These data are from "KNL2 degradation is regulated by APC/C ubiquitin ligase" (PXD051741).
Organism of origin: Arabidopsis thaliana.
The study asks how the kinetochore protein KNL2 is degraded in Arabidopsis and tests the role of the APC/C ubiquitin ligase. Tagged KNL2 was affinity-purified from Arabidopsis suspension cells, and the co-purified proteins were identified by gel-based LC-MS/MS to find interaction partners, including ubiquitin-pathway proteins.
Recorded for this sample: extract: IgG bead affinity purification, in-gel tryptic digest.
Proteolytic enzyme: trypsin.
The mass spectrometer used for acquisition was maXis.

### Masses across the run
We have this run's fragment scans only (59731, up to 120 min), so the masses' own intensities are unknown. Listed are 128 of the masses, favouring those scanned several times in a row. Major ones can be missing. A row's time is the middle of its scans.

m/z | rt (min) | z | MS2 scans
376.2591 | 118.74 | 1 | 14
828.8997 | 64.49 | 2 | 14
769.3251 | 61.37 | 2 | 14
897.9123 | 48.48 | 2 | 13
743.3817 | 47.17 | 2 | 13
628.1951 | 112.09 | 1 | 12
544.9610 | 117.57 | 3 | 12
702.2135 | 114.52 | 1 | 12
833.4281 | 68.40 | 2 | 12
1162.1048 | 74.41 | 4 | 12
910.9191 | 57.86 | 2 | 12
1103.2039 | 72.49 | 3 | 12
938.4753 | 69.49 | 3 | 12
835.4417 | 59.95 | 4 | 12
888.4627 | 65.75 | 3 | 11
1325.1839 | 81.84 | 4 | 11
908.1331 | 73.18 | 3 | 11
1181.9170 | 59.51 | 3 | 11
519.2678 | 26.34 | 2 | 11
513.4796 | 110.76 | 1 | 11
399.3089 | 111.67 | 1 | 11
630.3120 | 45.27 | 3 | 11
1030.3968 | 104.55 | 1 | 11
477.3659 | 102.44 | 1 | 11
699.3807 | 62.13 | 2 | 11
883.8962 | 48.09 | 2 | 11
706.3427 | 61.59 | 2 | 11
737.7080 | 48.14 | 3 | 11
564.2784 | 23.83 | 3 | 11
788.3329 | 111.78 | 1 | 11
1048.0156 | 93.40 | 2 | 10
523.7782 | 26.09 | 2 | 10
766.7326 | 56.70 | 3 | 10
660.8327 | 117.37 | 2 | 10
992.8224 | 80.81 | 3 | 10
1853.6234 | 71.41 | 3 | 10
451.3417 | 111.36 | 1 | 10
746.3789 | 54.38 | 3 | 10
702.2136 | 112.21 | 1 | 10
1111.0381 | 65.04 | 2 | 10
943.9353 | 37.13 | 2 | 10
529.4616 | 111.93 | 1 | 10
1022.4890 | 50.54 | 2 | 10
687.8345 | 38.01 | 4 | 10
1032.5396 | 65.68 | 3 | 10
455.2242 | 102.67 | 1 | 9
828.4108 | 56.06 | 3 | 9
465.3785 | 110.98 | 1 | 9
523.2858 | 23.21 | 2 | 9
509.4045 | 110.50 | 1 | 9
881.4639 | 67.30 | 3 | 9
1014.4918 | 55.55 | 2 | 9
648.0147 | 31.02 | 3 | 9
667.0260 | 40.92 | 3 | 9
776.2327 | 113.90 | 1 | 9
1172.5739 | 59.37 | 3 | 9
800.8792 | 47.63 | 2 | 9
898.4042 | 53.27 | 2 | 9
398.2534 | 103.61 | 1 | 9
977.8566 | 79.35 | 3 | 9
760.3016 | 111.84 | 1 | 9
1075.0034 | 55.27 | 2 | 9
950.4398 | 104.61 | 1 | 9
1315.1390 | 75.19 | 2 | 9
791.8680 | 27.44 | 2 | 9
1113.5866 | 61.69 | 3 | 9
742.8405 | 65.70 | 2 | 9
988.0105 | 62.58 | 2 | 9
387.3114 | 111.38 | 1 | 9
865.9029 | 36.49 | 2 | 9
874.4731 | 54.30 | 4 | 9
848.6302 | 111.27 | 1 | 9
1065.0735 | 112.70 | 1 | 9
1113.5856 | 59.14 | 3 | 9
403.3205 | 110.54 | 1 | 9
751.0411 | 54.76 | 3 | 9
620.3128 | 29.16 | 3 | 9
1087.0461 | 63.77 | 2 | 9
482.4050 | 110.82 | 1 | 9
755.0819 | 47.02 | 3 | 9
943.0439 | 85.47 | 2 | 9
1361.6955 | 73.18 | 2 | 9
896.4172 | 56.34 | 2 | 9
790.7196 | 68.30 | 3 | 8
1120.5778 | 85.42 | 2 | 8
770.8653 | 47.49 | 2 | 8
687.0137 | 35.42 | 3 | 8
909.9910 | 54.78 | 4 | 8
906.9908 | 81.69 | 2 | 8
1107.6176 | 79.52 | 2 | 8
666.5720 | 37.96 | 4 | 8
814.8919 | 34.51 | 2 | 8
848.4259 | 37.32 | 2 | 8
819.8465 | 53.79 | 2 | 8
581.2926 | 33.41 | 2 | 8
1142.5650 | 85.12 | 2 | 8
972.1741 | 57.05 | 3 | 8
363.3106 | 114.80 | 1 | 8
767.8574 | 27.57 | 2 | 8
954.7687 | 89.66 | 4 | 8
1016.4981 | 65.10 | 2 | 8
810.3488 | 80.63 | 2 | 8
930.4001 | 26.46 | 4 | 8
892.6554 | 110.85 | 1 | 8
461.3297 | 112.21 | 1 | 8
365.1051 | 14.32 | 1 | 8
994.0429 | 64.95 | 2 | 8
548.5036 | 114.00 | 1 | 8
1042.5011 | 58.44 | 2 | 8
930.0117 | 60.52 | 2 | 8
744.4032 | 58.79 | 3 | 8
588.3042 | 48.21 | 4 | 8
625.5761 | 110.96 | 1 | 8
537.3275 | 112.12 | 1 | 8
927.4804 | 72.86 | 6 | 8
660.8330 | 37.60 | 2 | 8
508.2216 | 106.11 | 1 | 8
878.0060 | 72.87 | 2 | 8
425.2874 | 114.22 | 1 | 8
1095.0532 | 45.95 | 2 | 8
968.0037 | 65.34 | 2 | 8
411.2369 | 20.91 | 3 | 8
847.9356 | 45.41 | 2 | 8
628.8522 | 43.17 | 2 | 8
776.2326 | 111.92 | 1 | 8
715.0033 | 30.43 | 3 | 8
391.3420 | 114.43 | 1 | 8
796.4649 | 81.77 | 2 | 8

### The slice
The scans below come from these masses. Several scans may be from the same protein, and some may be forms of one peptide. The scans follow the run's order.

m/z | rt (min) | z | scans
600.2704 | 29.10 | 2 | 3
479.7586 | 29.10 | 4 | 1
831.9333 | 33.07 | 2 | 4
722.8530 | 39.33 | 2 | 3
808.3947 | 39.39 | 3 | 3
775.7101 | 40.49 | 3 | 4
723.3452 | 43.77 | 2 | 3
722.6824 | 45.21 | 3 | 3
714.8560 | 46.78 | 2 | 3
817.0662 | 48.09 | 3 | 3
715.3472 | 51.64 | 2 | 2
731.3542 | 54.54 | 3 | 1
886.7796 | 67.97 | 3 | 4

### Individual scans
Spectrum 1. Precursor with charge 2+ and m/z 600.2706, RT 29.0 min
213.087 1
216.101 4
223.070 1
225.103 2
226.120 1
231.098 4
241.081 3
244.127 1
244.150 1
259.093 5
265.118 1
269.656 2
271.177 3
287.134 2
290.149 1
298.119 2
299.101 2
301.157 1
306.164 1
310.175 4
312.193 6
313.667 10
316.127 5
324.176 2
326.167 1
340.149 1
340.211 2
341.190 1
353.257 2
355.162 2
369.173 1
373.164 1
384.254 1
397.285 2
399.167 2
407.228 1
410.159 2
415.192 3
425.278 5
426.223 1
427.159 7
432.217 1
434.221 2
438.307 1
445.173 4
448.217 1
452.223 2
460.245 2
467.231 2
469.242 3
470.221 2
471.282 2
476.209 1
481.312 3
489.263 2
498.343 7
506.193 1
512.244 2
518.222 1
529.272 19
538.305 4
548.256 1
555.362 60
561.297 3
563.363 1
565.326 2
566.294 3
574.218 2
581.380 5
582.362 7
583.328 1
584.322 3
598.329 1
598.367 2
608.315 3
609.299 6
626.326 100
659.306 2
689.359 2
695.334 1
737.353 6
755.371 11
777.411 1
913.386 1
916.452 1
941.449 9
Peak annotations:
m/z 226.120: int(PQ)
m/z 231.098: a2
m/z 241.081: b2-H2O
m/z 259.093: b2
m/z 287.134: y2-NH3
m/z 298.119: int(EW-H2O)
m/z 313.667: y5 2+
m/z 316.127: int(EW)
m/z 355.162: int(PQE)
m/z 415.192: y3-NH3
m/z 427.159: b3-H2O
m/z 432.217: y3
m/z 445.173: b3
m/z 512.244: y4-NH3
m/z 529.272: y4
m/z 574.218: b4
m/z 608.315: y5-H2O
m/z 609.299: y5-NH3
m/z 626.326: y5
m/z 737.353: y6-H2O
m/z 755.371: y6
m/z 941.449: y7
Sequence: EEWEPPQER (firm, 99%)
From: a variant or close relative of Eukaryotic translation initiation factor 3 subunit B (TIF3B1, Q9C5Z1)

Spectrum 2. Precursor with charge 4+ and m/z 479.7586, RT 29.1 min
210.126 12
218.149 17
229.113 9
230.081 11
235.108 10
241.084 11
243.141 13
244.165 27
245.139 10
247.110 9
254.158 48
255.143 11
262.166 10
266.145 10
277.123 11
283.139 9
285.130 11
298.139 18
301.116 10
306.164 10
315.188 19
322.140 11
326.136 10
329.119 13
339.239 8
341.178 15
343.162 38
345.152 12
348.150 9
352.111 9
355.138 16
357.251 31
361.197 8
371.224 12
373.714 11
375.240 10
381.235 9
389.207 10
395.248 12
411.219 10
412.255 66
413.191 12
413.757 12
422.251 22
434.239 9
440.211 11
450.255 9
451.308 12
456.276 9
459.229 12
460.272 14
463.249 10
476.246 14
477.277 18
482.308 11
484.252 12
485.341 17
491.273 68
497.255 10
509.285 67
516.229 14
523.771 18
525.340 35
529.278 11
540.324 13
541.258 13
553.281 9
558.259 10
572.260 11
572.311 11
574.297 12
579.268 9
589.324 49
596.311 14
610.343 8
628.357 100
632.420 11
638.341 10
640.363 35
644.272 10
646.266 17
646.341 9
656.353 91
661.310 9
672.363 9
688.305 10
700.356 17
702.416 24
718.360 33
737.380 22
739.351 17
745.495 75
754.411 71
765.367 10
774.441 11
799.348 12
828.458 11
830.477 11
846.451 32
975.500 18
Peak annotations:
m/z 218.149: y2
m/z 254.158: b2
m/z 255.143: b5 2+
m/z 422.251: b4
m/z 460.272: y4
m/z 491.273: b5-H2O
m/z 509.285: b5
m/z 516.229: int(EKEE)
m/z 523.771: y9 2+
m/z 574.297: y10 2+
m/z 589.324: y5
m/z 628.357: a6
m/z 638.341: b6-H2O
m/z 656.353: b6
m/z 700.356: y6-H2O
m/z 718.360: y6
m/z 828.458: y7-H2O
m/z 846.451: y7
m/z 975.500: y8
Sequence: PRPASFLTAEKEEEIAK (firm, 99%)
From: a variant or close relative of Eukaryotic translation initiation factor 3 subunit B (TIF3B1, Q9C5Z1)

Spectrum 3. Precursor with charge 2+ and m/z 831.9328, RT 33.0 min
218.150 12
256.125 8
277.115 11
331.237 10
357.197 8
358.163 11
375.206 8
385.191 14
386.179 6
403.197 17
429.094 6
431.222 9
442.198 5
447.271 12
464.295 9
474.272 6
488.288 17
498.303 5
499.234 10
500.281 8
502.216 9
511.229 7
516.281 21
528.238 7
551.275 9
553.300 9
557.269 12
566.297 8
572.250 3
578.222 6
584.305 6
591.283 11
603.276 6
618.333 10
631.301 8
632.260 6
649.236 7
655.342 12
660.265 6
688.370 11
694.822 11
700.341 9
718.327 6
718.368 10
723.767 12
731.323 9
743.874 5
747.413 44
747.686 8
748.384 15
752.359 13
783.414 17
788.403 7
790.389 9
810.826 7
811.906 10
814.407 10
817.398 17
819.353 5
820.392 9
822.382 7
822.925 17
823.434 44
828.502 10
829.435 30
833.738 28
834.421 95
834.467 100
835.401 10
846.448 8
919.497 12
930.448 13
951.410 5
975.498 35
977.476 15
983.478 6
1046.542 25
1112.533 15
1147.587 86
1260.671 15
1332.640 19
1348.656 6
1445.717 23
Against scan 2, this peptide measures about 253.15 Da lighter. Shared peaks include that scan's y2, y6, y7 and y8. Moved by the same mass: that scan's b5 to 256.125 (b3 here), b6 to 403.197 (b4 here).
Peak annotations:
m/z 218.150: y2
m/z 256.125: b3
m/z 331.237: y3
m/z 385.191: b4-H2O
m/z 403.197: b4
m/z 488.288: a5
m/z 516.281: b5
m/z 688.370: b7
m/z 700.341: y6-H2O
m/z 718.368: y6
m/z 783.414: y14 2+
m/z 817.398: b8
m/z 822.925: p-H2O 2+
m/z 823.434: p-NH3 2+
m/z 829.435: y7-NH3
m/z 846.448: y7
m/z 975.498: y8
m/z 1046.542: y9
m/z 1147.587: y10
m/z 1260.671: y11
m/z 1332.640: b12
m/z 1445.717: b13
Sequence: PASFLTAEKEEEIAK (firm, 99%)
From: a variant or close relative of Eukaryotic translation initiation factor 3 subunit B (TIF3B1, Q9C5Z1)

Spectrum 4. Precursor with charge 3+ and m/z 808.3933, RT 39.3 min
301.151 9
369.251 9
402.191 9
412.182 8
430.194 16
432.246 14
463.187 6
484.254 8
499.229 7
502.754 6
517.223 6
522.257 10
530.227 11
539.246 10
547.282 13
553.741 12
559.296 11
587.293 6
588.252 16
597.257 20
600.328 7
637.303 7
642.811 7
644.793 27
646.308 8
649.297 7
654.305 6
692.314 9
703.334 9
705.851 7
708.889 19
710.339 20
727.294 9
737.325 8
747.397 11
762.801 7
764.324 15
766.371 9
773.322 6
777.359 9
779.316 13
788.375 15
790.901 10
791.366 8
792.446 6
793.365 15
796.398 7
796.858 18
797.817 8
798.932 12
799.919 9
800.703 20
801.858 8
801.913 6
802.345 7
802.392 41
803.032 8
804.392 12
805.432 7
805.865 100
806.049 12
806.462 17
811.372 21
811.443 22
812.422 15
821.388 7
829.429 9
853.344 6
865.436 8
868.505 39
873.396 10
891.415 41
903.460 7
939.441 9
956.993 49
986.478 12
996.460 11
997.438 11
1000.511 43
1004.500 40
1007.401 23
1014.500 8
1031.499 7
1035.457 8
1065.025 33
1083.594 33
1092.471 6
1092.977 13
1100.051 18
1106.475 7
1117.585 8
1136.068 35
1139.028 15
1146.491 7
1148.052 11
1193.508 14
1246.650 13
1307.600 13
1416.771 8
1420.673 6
Peak annotations:
m/z 430.194: int(QDVS)
m/z 502.754: y8 2+
m/z 547.282: y4
m/z 553.741: b9 2+
m/z 559.296: y9 2+
m/z 588.252: b10-H2O 2+
m/z 597.257: b10 2+
m/z 644.793: b11-H2O 2+
m/z 649.297: b5
m/z 708.889: y12 2+
m/z 710.339: b12 2+
m/z 764.324: b6
m/z 802.392: p-H2O 3+
m/z 804.392: y6
m/z 891.415: y7
m/z 996.460: b17 2+
m/z 1004.500: y8
m/z 1007.401: b8
m/z 1106.475: b9
m/z 1117.585: y9
m/z 1139.028: b19 2+
m/z 1193.508: b10
m/z 1416.771: y12
Sequence: RYEAEDQDVSLLLSEQDREK (firm, 99%)
From: a variant or close relative of Eukaryotic translation initiation factor 3 subunit B (TIF3B1, Q9C5Z1)

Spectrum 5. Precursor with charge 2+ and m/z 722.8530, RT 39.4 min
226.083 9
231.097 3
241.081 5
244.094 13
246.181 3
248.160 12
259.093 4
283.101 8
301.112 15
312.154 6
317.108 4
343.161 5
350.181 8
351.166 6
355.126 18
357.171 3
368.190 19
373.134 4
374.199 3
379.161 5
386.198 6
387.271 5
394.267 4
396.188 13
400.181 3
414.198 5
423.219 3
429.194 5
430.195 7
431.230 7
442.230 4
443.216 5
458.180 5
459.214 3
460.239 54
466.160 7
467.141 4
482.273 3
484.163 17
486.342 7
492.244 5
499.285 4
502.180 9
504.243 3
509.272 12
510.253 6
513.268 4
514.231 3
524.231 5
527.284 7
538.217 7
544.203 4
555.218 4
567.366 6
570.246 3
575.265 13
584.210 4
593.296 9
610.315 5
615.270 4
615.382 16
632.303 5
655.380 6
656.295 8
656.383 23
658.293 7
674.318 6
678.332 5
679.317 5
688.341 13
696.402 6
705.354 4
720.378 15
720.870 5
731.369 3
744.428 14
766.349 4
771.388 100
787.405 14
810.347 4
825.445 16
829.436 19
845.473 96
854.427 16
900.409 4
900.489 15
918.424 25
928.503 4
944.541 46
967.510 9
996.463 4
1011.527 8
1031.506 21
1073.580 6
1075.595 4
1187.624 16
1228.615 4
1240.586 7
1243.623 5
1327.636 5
Peak annotations:
m/z 226.083: b2-H2O
m/z 244.094: b2
m/z 248.160: y2
m/z 283.101: b3-H2O
m/z 301.112: b3
m/z 312.154: int(PVD)
m/z 386.198: y7 2+
m/z 396.188: b4-H2O
m/z 414.198: b4
m/z 431.230: int(GLLM(+15.99))
m/z 442.230: y4-H2O
m/z 443.216: y4-NH3
m/z 460.239: y4
m/z 499.285: a5
m/z 509.272: b5-H2O
m/z 510.253: b5-NH3
m/z 524.231: int(PVDPD)
m/z 527.284: b5
m/z 575.265: y5
m/z 610.315: b6-CH4SO
m/z 674.318: b6
m/z 771.388: y7
m/z 854.427: y8-CH4SO
m/z 900.409: y8-H2O
m/z 918.424: y8
m/z 967.510: y9-CH4SO
m/z 1031.506: y9
Sequence: ENGLLM(+15.99)PVDPDTK (firm, 99%)
From: a variant or close relative of Eukaryotic translation initiation factor 3 subunit B (TIF3B1, Q9C5Z1)

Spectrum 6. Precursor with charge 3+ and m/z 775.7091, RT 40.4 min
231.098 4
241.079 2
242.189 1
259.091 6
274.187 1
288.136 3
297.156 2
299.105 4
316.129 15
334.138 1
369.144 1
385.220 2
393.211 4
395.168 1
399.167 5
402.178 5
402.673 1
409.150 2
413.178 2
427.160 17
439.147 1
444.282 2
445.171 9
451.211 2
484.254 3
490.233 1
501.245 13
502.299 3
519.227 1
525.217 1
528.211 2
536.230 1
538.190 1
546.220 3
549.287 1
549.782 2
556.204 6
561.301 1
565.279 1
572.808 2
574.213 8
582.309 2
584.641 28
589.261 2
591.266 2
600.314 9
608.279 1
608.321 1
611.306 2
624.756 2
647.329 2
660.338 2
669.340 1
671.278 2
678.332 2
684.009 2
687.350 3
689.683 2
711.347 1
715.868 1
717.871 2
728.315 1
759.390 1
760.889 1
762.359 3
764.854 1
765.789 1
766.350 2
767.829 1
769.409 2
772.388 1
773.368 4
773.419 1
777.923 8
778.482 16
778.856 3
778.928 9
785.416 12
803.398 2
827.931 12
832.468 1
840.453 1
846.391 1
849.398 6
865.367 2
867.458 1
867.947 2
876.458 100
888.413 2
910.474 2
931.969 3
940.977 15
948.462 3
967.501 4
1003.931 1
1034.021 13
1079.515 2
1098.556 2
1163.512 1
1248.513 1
Compared with scan 1, this peptide measures about 1125.58 Da heavier. Recurring here: scan 1's b2, b3 and b4. Shifted by that mass, divided by the ion's charge: scan 1's y5 2+ to 876.458 (y15 2+ here).
Peak annotations:
m/z 231.098: a2
m/z 241.079: b2-H2O
m/z 259.091: b2
m/z 288.136: int(EW-CO)
m/z 316.129: int(EW)
m/z 393.211: y7 2+
m/z 427.160: b3-H2O
m/z 445.171: b3
m/z 502.299: y4
m/z 546.220: a4
m/z 556.204: b4-H2O
m/z 572.808: y10 2+
m/z 574.213: b4
m/z 591.266: b9 2+
m/z 689.683: y17 3+
m/z 785.416: y7
m/z 827.931: y14 2+
m/z 867.458: y8-NH3
m/z 867.947: y15-NH3 2+
m/z 876.458: y15 2+
m/z 931.969: y16-H2O 2+
m/z 940.977: y16 2+
m/z 1034.021: y17 2+
m/z 1163.512: b9-H2O
Sequence: EEWEPPQERPYVPGENLQK (good, 90%)
From: a variant or close relative of Eukaryotic translation initiation factor 3 subunit B (TIF3B1, Q9C5Z1)

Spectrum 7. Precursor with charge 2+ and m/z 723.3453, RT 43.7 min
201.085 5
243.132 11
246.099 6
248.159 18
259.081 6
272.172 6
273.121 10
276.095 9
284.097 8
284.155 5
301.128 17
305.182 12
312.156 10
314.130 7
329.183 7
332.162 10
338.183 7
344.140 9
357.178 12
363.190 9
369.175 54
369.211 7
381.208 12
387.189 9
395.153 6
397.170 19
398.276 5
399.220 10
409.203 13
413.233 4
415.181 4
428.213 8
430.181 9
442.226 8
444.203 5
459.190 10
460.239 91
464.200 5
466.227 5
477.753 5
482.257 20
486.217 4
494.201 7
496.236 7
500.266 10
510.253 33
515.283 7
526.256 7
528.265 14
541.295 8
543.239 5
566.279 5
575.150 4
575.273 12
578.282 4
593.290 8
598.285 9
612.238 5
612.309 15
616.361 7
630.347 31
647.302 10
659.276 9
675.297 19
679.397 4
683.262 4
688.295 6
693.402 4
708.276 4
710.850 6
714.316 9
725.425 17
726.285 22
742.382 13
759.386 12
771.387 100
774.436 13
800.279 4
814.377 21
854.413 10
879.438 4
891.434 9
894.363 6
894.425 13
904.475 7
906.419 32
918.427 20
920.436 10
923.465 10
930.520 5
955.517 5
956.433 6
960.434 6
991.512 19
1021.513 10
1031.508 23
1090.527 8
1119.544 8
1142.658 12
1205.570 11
Relative to scan 5, the neutral mass is about 0.98 Da heavier. The peaks in common include that scan's y2, y4, y5, y7, y8 and y9. Shifted by that mass: scan 5's b4 to 415.181, b5 to 528.265, b6 to 675.297.
Peak annotations:
m/z 248.159: y2
m/z 312.156: int(PVD)
m/z 363.190: y3
m/z 387.189: a4
m/z 397.170: b4-H2O
m/z 415.181: b4
m/z 442.226: y4-H2O
m/z 459.190: int(M(+15.99)PVD)
m/z 460.239: y4
m/z 510.253: b5-H2O
m/z 528.265: b5
m/z 575.273: y5
m/z 647.302: a6
m/z 675.297: b6
m/z 771.387: y7
m/z 854.413: b8-NH3
m/z 918.427: y8
m/z 1031.508: y9
Sequence: EN(+0.98)GLLM(+15.99)PVDPDTK (good, 95%)
From: a variant or close relative of Eukaryotic translation initiation factor 3 subunit B (TIF3B1, Q9C5Z1)

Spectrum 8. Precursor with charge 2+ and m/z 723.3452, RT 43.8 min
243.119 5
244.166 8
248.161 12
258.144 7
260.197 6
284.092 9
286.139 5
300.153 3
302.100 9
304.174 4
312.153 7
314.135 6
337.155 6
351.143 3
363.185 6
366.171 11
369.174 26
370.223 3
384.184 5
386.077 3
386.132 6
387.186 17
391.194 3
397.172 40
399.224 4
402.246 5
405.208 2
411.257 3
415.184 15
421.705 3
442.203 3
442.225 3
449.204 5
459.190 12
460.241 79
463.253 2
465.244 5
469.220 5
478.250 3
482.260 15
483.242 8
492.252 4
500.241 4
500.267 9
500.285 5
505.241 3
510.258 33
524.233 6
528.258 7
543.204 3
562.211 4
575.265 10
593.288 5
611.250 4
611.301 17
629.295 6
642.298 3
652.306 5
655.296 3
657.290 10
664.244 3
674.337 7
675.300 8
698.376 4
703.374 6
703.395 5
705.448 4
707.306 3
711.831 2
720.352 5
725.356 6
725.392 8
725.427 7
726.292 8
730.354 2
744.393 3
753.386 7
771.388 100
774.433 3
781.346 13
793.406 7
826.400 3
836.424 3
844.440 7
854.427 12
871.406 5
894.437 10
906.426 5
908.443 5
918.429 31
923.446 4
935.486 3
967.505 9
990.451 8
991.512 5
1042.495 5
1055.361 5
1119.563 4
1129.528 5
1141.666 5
Same precursor as scan 7 and at about the same time. Recurring here: scan 7's b5, b6, y2, y3, y4, y5, y7 and y8.
Peak annotations:
m/z 248.161: y2
m/z 284.092: b3-H2O
m/z 286.139: int(N(+0.98)GL)
m/z 302.100: b3
m/z 312.153: int(PVD)
m/z 314.135: int(PDT)
m/z 363.185: y3
m/z 387.186: a4
m/z 397.172: b4-H2O
m/z 399.224: int(N(+0.98)GLL)
m/z 415.184: b4
m/z 442.225: y4-H2O
m/z 459.190: int(M(+15.99)PVD)
m/z 460.241: y4
m/z 510.258: b5-H2O
m/z 524.233: int(PVDPD)
m/z 528.258: b5
m/z 575.265: y5
m/z 611.301: b6-CH4SO
m/z 657.290: b6-H2O
m/z 674.337: y6
m/z 675.300: b6
m/z 753.386: y7-H2O
m/z 771.388: y7
m/z 854.427: y8-CH4SO
m/z 871.406: b8
m/z 918.429: y8
m/z 967.505: y9-CH4SO
Sequence: EN(+0.98)GLLM(+15.99)PVDPDTK (firm, 98%)
From: a variant or close relative of Eukaryotic translation initiation factor 3 subunit B (TIF3B1, Q9C5Z1)

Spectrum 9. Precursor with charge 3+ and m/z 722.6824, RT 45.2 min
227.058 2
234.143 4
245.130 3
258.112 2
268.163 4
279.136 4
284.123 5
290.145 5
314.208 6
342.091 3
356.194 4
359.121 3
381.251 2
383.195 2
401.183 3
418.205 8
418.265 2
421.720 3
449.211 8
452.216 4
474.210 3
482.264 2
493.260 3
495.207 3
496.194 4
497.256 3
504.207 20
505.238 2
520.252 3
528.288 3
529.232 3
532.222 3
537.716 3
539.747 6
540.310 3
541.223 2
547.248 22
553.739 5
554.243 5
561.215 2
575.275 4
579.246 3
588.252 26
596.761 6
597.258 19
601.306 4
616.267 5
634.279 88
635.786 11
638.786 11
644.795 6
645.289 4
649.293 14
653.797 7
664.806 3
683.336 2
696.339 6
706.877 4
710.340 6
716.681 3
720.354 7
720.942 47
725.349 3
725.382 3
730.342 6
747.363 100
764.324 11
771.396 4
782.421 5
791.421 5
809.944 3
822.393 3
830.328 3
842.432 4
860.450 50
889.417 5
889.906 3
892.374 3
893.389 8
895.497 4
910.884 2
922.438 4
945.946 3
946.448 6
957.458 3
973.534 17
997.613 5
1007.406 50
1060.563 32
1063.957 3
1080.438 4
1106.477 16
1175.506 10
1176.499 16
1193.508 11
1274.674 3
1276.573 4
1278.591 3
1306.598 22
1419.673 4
Compared with scan 4, the neutral mass is about 257.13 Da lighter. The peaks in common include scan 4's b5, b6, b8, b9, b9 2+, b10, b10 2+ and b12 2+. Moved by the same mass: scan 4's y4 to 290.145 (y2 here), y6 to 547.248 (y4 here), y7 to 634.279 (y5 here), y8 to 747.363 (y6 here), y9 to 860.450 (y7 here).
Peak annotations:
m/z 290.145: y2
m/z 314.208: int(SLL)
m/z 359.121: int(DQD)
m/z 401.183: y3-NH3
m/z 418.205: y3
m/z 421.720: y7-H2O 2+
m/z 449.211: b3
m/z 495.207: b8-H2O 2+
m/z 504.207: b8 2+
m/z 520.252: b4
m/z 529.232: y4-H2O
m/z 547.248: y4
m/z 553.739: b9 2+
m/z 554.243: b9 2+ 13C
m/z 588.252: b10-H2O 2+
m/z 597.258: b10 2+
m/z 616.267: y5-H2O
m/z 634.279: y5
m/z 644.795: b11-H2O 2+
m/z 645.289: b11-NH3 2+
m/z 649.293: b5
m/z 653.797: b11 2+
m/z 710.340: b12 2+
m/z 716.681: p-H2O 3+
m/z 730.342: y6-NH3
m/z 747.363: y6
m/z 764.324: b6
m/z 842.432: y7-H2O
m/z 860.450: y7
m/z 892.374: b7
m/z 973.534: y8
m/z 1007.406: b8
m/z 1060.563: y9
m/z 1106.477: b9
m/z 1175.506: b10-H2O
m/z 1193.508: b10
m/z 1274.674: y11
m/z 1278.591: a11
m/z 1306.598: b11
m/z 1419.673: b12
Sequence: RYEAEDQDVSLLLSEQDR (firm, 99%)
From: a variant or close relative of Eukaryotic translation initiation factor 3 subunit B (TIF3B1, Q9C5Z1)

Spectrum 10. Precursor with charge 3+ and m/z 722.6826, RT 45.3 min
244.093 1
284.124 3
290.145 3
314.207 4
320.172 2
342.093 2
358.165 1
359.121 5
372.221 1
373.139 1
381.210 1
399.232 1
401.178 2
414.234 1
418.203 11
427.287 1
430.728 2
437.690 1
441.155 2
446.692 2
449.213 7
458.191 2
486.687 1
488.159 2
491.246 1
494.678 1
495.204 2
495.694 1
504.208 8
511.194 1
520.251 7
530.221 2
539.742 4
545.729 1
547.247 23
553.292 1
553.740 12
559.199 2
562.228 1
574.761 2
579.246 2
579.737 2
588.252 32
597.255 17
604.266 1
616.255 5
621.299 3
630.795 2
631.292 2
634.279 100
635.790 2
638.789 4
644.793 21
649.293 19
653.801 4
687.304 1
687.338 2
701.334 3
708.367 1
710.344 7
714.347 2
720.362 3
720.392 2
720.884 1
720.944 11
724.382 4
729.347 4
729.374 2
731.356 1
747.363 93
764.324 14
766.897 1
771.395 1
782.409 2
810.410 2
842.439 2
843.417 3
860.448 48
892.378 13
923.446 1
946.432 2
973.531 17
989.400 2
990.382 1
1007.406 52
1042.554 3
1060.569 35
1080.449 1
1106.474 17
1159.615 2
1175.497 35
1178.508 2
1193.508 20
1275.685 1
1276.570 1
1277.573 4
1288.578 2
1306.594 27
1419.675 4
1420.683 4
The same precursor as scan 9 and at about the same time. The peaks in common include scan 9's y2, y3, y4, y5, y6, y7, y8 and y9.
Peak annotations:
m/z 244.093: int(DQ)
m/z 290.145: y2
m/z 314.207: int(SLL)
m/z 320.172: b2
m/z 359.121: int(DQD)
m/z 401.178: y3-NH3
m/z 418.203: y3
m/z 430.728: y7 2+
m/z 437.690: b7-H2O 2+
m/z 446.692: b7 2+
m/z 449.213: b3
m/z 458.191: int(DQDV)
m/z 488.159: int(EDQD)
m/z 495.204: b8-H2O 2+
m/z 495.694: b8-NH3 2+
m/z 504.208: b8 2+
m/z 520.251: b4
m/z 530.221: y4-NH3
m/z 547.247: y4
m/z 553.740: b9 2+
m/z 588.252: b10-H2O 2+
m/z 597.255: b10 2+
m/z 621.299: a5
m/z 634.279: y5
m/z 644.793: b11-H2O 2+
m/z 649.293: b5
m/z 653.801: b11 2+
m/z 701.334: b12-H2O 2+
m/z 710.344: b12 2+
m/z 729.347: y6-H2O
m/z 747.363: y6
m/z 764.324: b6
m/z 842.439: y7-H2O
m/z 843.417: y7-NH3
m/z 860.448: y7
m/z 892.378: b7
m/z 973.531: y8
m/z 989.400: b8-H2O
m/z 990.382: b8-NH3
m/z 1007.406: b8
m/z 1042.554: y9-H2O
m/z 1060.569: y9
m/z 1106.474: b9
m/z 1175.497: b10-H2O
m/z 1193.508: b10
m/z 1288.578: b11-H2O
m/z 1306.594: b11
m/z 1419.675: b12
m/z 1420.683: b12 13C
Sequence: RYEAEDQDVSLLLSEQDR (firm, 99%)
From: a variant or close relative of Eukaryotic translation initiation factor 3 subunit B (TIF3B1, Q9C5Z1)

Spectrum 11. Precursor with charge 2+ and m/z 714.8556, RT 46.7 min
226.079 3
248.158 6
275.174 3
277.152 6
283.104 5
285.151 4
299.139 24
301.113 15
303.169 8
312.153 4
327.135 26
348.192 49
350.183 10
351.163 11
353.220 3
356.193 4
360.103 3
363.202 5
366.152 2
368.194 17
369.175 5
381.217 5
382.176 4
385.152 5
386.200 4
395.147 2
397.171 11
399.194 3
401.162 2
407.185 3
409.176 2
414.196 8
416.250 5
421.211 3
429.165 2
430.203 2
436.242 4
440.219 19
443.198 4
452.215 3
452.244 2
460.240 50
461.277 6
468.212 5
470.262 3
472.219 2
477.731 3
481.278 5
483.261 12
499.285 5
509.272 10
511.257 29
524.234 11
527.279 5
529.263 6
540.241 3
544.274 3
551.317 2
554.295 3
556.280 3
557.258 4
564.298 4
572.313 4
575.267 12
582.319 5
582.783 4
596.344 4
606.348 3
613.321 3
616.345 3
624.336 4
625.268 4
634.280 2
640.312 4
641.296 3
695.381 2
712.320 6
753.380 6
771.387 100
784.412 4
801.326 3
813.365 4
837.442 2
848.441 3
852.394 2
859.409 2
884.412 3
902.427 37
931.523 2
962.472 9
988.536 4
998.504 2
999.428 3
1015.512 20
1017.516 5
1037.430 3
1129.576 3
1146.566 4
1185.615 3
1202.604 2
Compared with scan 5, the neutral mass is about 15.99 Da lighter. The peaks in common include scan 5's b3, b4, b5, y2, y4, y5, y7 and y7 2+. Moved by the same mass: that scan's y8 to 902.427, y9 to 1015.512.
Peak annotations:
m/z 226.079: b2-H2O
m/z 248.158: y2
m/z 283.104: b3-H2O
m/z 301.113: b3
m/z 312.153: int(PVD)
m/z 386.200: y7 2+
m/z 397.171: b4-NH3
m/z 414.196: b4
m/z 443.198: y8-NH3 2+
m/z 460.240: y4
m/z 499.285: a5
m/z 509.272: b5-H2O
m/z 524.234: int(PVDPD)
m/z 527.279: b5
m/z 556.280: y10-NH3 2+
m/z 557.258: y5-H2O
m/z 575.267: y5
m/z 640.312: b6-H2O
m/z 641.296: b6-NH3
m/z 753.380: y7-H2O
m/z 771.387: y7
m/z 884.412: y8-H2O
m/z 902.427: y8
m/z 1015.512: y9
m/z 1185.615: y11
Sequence: ENGLLMPVDPDTK (firm, 99%)
From: a variant or close relative of Eukaryotic translation initiation factor 3 subunit B (TIF3B1, Q9C5Z1)

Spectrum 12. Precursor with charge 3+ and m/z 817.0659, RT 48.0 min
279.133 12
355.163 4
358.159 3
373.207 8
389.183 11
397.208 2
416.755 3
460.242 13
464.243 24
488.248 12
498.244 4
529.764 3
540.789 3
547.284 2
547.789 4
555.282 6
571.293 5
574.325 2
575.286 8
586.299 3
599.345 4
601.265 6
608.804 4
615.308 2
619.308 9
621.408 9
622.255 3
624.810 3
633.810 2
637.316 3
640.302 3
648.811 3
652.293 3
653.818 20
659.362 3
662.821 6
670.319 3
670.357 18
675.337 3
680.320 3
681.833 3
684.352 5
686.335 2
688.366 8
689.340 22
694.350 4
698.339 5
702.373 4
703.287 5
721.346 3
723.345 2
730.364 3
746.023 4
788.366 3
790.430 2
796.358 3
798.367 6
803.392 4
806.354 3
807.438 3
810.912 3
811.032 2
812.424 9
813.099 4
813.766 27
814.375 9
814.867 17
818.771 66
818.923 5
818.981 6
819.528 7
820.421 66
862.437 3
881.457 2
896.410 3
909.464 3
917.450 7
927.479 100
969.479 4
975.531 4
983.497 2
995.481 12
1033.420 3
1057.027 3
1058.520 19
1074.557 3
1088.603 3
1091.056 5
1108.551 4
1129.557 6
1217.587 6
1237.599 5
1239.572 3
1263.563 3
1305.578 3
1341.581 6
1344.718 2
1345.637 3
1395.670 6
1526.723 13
Peak annotations:
m/z 547.284: y4
m/z 601.265: b10-H2O 2+
m/z 659.362: y11 2+
m/z 675.337: y5
m/z 723.345: b12 2+
m/z 1033.420: b8
Sequence: (+26.02)-RYEAEDQDVSLLLSEQDREK (speculative, 25%)
From: a variant or close relative of Eukaryotic translation initiation factor 3 subunit B (TIF3B1, Q9C5Z1), if the peptide is right

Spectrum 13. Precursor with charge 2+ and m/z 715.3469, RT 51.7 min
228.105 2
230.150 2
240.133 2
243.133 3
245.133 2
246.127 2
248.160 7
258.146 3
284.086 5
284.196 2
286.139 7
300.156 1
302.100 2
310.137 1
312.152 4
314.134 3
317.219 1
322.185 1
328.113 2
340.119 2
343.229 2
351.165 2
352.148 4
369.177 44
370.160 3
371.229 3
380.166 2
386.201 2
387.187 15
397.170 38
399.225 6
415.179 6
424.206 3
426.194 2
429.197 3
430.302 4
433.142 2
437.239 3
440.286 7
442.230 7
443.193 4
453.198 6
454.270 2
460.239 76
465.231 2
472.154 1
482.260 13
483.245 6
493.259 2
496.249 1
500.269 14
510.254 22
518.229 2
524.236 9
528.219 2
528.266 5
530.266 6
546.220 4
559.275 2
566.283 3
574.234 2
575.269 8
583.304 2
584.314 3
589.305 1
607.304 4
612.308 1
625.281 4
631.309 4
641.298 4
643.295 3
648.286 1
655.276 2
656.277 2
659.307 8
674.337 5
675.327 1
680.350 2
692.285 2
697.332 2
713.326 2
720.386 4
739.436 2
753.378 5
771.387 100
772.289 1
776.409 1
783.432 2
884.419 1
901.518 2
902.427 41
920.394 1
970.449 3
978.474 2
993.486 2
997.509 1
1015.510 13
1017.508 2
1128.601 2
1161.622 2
Relative to scan 11, this peptide measures about 0.98 Da heavier. Shared peaks include scan 11's y2, y4, y5, y7, y7 2+, y8 and y9. Shifted by that mass: that scan's b3 to 302.100, b4 to 415.179, b5 to 528.266.
Peak annotations:
m/z 230.150: y2-H2O
m/z 245.133: int(LM)
m/z 248.160: y2
m/z 284.086: b3-H2O
m/z 284.196: int(GLL)
m/z 286.139: int(N(+0.98)GL)
m/z 302.100: b3
m/z 314.134: int(PDT)
m/z 328.113: int(DPD)
m/z 386.201: y7 2+
m/z 387.187: a4
m/z 397.170: b4-H2O
m/z 399.225: int(N(+0.98)GLL)
m/z 415.179: b4
m/z 442.230: y4-H2O
m/z 443.193: int(MPVD)
m/z 460.239: y4
m/z 500.269: a5
m/z 510.254: b5-H2O
m/z 524.236: int(PVDPD)
m/z 528.266: b5
m/z 575.269: y5
m/z 584.314: y11-H2O 2+
m/z 625.281: int(PVDPDT)
m/z 631.309: a6
m/z 641.298: b6-H2O
m/z 659.307: b6
m/z 674.337: y6
m/z 753.378: y7-H2O
m/z 771.387: y7
m/z 884.419: y8-H2O
m/z 902.427: y8
m/z 970.449: b9
m/z 997.509: y9-H2O
m/z 1015.510: y9
m/z 1128.601: y10
Sequence: EN(+0.98)GLLMPVDPDTK (firm, 98%)
From: a variant or close relative of Eukaryotic translation initiation factor 3 subunit B (TIF3B1, Q9C5Z1)

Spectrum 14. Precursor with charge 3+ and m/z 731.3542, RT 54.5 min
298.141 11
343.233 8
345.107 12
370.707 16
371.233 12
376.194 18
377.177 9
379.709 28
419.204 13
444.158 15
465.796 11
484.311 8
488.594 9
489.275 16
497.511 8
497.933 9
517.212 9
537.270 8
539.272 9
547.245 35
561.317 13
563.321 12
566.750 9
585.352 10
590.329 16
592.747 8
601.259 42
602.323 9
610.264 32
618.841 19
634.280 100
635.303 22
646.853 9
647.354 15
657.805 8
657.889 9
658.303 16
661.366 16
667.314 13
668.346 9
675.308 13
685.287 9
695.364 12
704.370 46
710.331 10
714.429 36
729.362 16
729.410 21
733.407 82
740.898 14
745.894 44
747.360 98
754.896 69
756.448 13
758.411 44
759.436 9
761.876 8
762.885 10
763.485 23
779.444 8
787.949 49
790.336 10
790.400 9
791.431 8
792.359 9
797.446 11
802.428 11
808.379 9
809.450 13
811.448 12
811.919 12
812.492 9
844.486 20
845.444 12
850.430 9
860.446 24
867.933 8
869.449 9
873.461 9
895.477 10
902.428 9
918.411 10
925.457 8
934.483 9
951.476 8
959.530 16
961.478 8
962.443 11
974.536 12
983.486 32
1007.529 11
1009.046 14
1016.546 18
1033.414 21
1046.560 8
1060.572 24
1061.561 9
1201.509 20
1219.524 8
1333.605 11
Against scan 10, the neutral mass is about 26.01 Da heavier. The peaks in common include that scan's y4, y5, y6, y7 and y9. Shifted by that mass, divided by the ion's charge: scan 10's b5 to 675.308, b6 to 790.336, b8 to 1033.414, b8 2+ to 517.212, b9 2+ to 566.750.
Peak annotations:
m/z 517.212: b8 2+
m/z 547.245: y4
m/z 566.750: b9 2+
m/z 601.259: b10-H2O 2+
m/z 610.264: b10 2+
m/z 634.280: y5
m/z 657.805: b11-H2O 2+
m/z 658.303: b11-NH3 2+
m/z 675.308: b5
m/z 729.362: y6-H2O
m/z 747.360: y6
m/z 790.336: b6
m/z 860.446: y7
m/z 1033.414: b8
m/z 1060.572: y9
m/z 1201.509: b10-H2O
m/z 1219.524: b10
Sequence: (+26.02)-RYEAEDQDVSLLLSEQDR (tentative, 60%)
From: a variant or close relative of Eukaryotic translation initiation factor 3 subunit B (TIF3B1, Q9C5Z1), if the peptide is right

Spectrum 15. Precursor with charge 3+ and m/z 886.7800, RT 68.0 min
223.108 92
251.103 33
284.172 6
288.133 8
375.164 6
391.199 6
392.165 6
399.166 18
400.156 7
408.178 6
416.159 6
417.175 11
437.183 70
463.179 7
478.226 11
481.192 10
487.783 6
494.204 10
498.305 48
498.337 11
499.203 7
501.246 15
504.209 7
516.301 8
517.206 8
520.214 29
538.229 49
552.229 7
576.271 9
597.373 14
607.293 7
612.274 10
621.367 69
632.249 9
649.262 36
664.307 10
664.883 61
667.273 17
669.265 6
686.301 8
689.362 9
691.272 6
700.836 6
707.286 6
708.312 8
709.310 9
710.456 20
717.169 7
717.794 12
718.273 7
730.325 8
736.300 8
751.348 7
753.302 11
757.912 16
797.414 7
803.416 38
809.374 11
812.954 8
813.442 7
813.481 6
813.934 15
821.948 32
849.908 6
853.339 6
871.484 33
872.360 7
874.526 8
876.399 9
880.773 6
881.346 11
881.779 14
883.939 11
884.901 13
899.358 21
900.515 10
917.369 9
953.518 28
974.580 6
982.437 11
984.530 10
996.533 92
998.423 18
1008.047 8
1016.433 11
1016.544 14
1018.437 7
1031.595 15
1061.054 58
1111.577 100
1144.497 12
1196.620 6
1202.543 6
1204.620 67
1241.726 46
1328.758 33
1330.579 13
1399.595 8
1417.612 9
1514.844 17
Peak annotations:
m/z 223.108: a2
m/z 251.103: b2
m/z 284.172: y2
m/z 288.133: int(WT)
m/z 391.199: int(YVQ)
m/z 399.166: int(WTE-H2O)
m/z 417.175: int(WTE)
m/z 437.183: b3
m/z 481.192: int(TESY)
m/z 487.783: y8 2+
m/z 498.305: y4
m/z 501.246: int(VQWS)
m/z 504.209: int(WTES)
m/z 516.301: y9 2+
m/z 520.214: b4-H2O
m/z 538.229: b4
m/z 597.373: y5
m/z 621.367: y11 2+
m/z 649.262: b5-H2O
m/z 664.883: y12 2+
m/z 667.273: b5
m/z 710.456: y6
m/z 736.300: b6-H2O
m/z 803.416: y20 3+
m/z 812.954: y14-H2O 2+
m/z 813.442: y14-NH3 2+
m/z 821.948: y14 2+
m/z 871.484: y15 2+
m/z 880.773: p-H2O 3+
m/z 899.358: b7-H2O
m/z 917.369: b7
m/z 974.580: y8
m/z 996.533: y17 2+
m/z 998.423: b8-H2O
m/z 1016.433: b8
m/z 1031.595: y9
m/z 1061.054: y18 2+
m/z 1111.577: y19 2+
m/z 1144.497: b9
m/z 1204.620: y20 2+
m/z 1241.726: y11
m/z 1328.758: y12
m/z 1330.579: b10
m/z 1399.595: b11-H2O
m/z 1417.612: b11
m/z 1514.844: y13
Sequence: SYWTESYVQWSPIGTYLVTLHK (firm, 99%)
From: a variant or close relative of Eukaryotic translation initiation factor 3 subunit B (TIF3B1, Q9C5Z1)

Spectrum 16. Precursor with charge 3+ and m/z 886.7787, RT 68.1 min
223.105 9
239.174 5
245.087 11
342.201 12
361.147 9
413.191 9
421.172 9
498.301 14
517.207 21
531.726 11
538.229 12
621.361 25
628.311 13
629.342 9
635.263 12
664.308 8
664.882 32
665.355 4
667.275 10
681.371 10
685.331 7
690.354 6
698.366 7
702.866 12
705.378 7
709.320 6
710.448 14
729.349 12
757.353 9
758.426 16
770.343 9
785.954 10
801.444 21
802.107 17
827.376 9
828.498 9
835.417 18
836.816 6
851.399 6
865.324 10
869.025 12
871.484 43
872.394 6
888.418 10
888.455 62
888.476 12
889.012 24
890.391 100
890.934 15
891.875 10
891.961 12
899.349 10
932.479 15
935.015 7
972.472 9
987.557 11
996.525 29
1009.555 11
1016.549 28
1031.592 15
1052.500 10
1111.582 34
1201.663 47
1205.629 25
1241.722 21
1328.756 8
Same precursor as scan 15 and at about the same time. Recurring here: scan 15's y9, y11, y11 2+, y12, y12 2+, y15 2+, y17 2+ and y19 2+.
Peak annotations:
m/z 223.105: a2
m/z 498.301: y4
m/z 538.229: b4
m/z 621.361: y11 2+
m/z 664.882: y12 2+
m/z 667.275: b5
m/z 710.448: y6
m/z 871.484: y15 2+
m/z 899.349: b7-H2O
m/z 996.525: y17 2+
m/z 1031.592: y9
m/z 1111.582: y19 2+
m/z 1241.722: y11
m/z 1328.756: y12
Sequence: SYWTESYVQWSPIGTYLVTLHK (good, 90%)
From: a variant or close relative of Eukaryotic translation initiation factor 3 subunit B (TIF3B1, Q9C5Z1)

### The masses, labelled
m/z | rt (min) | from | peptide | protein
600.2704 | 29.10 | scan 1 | EEWEPPQER | a variant or close relative of TIF3B1
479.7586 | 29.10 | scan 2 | PRPASFLTAEKEEEIAK | a variant or close relative of TIF3B1
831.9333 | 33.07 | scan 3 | PASFLTAEKEEEIAK | a variant or close relative of TIF3B1
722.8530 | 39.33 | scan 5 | ENGLLM(+15.99)PVDPDTK | a variant or close relative of TIF3B1
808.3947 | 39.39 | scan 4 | RYEAEDQDVSLLLSEQDREK | a variant or close relative of TIF3B1
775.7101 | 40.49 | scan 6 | EEWEPPQERPYVPGENLQK | a variant or close relative of TIF3B1
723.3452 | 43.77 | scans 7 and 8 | EN(+0.98)GLLM(+15.99)PVDPDTK | a variant or close relative of TIF3B1
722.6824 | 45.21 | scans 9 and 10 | RYEAEDQDVSLLLSEQDR | a variant or close relative of TIF3B1
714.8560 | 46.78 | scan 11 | ENGLLMPVDPDTK | a variant or close relative of TIF3B1
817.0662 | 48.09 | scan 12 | (+26.02)-RYEAEDQDVSLLLSEQDREK (only a guess) | a variant or close relative of TIF3B1, if the peptide is right
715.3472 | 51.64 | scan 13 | EN(+0.98)GLLMPVDPDTK | a variant or close relative of TIF3B1
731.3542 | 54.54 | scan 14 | (+26.02)-RYEAEDQDVSLLLSEQDR (uncertain) | a variant or close relative of TIF3B1, if the peptide is right
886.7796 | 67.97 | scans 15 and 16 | SYWTESYVQWSPIGTYLVTLHK | a variant or close relative of TIF3B1

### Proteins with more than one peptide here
- Scans 1, 2, 3, 4, 5, 6, 7, 8, 9, 10, 11, 13, 15 and 16: 8 peptides of Eukaryotic translation initiation factor 3 subunit B (TIF3B1, Q9C5Z1) or of its close relatives. Scans 12 and 14 may belong here too.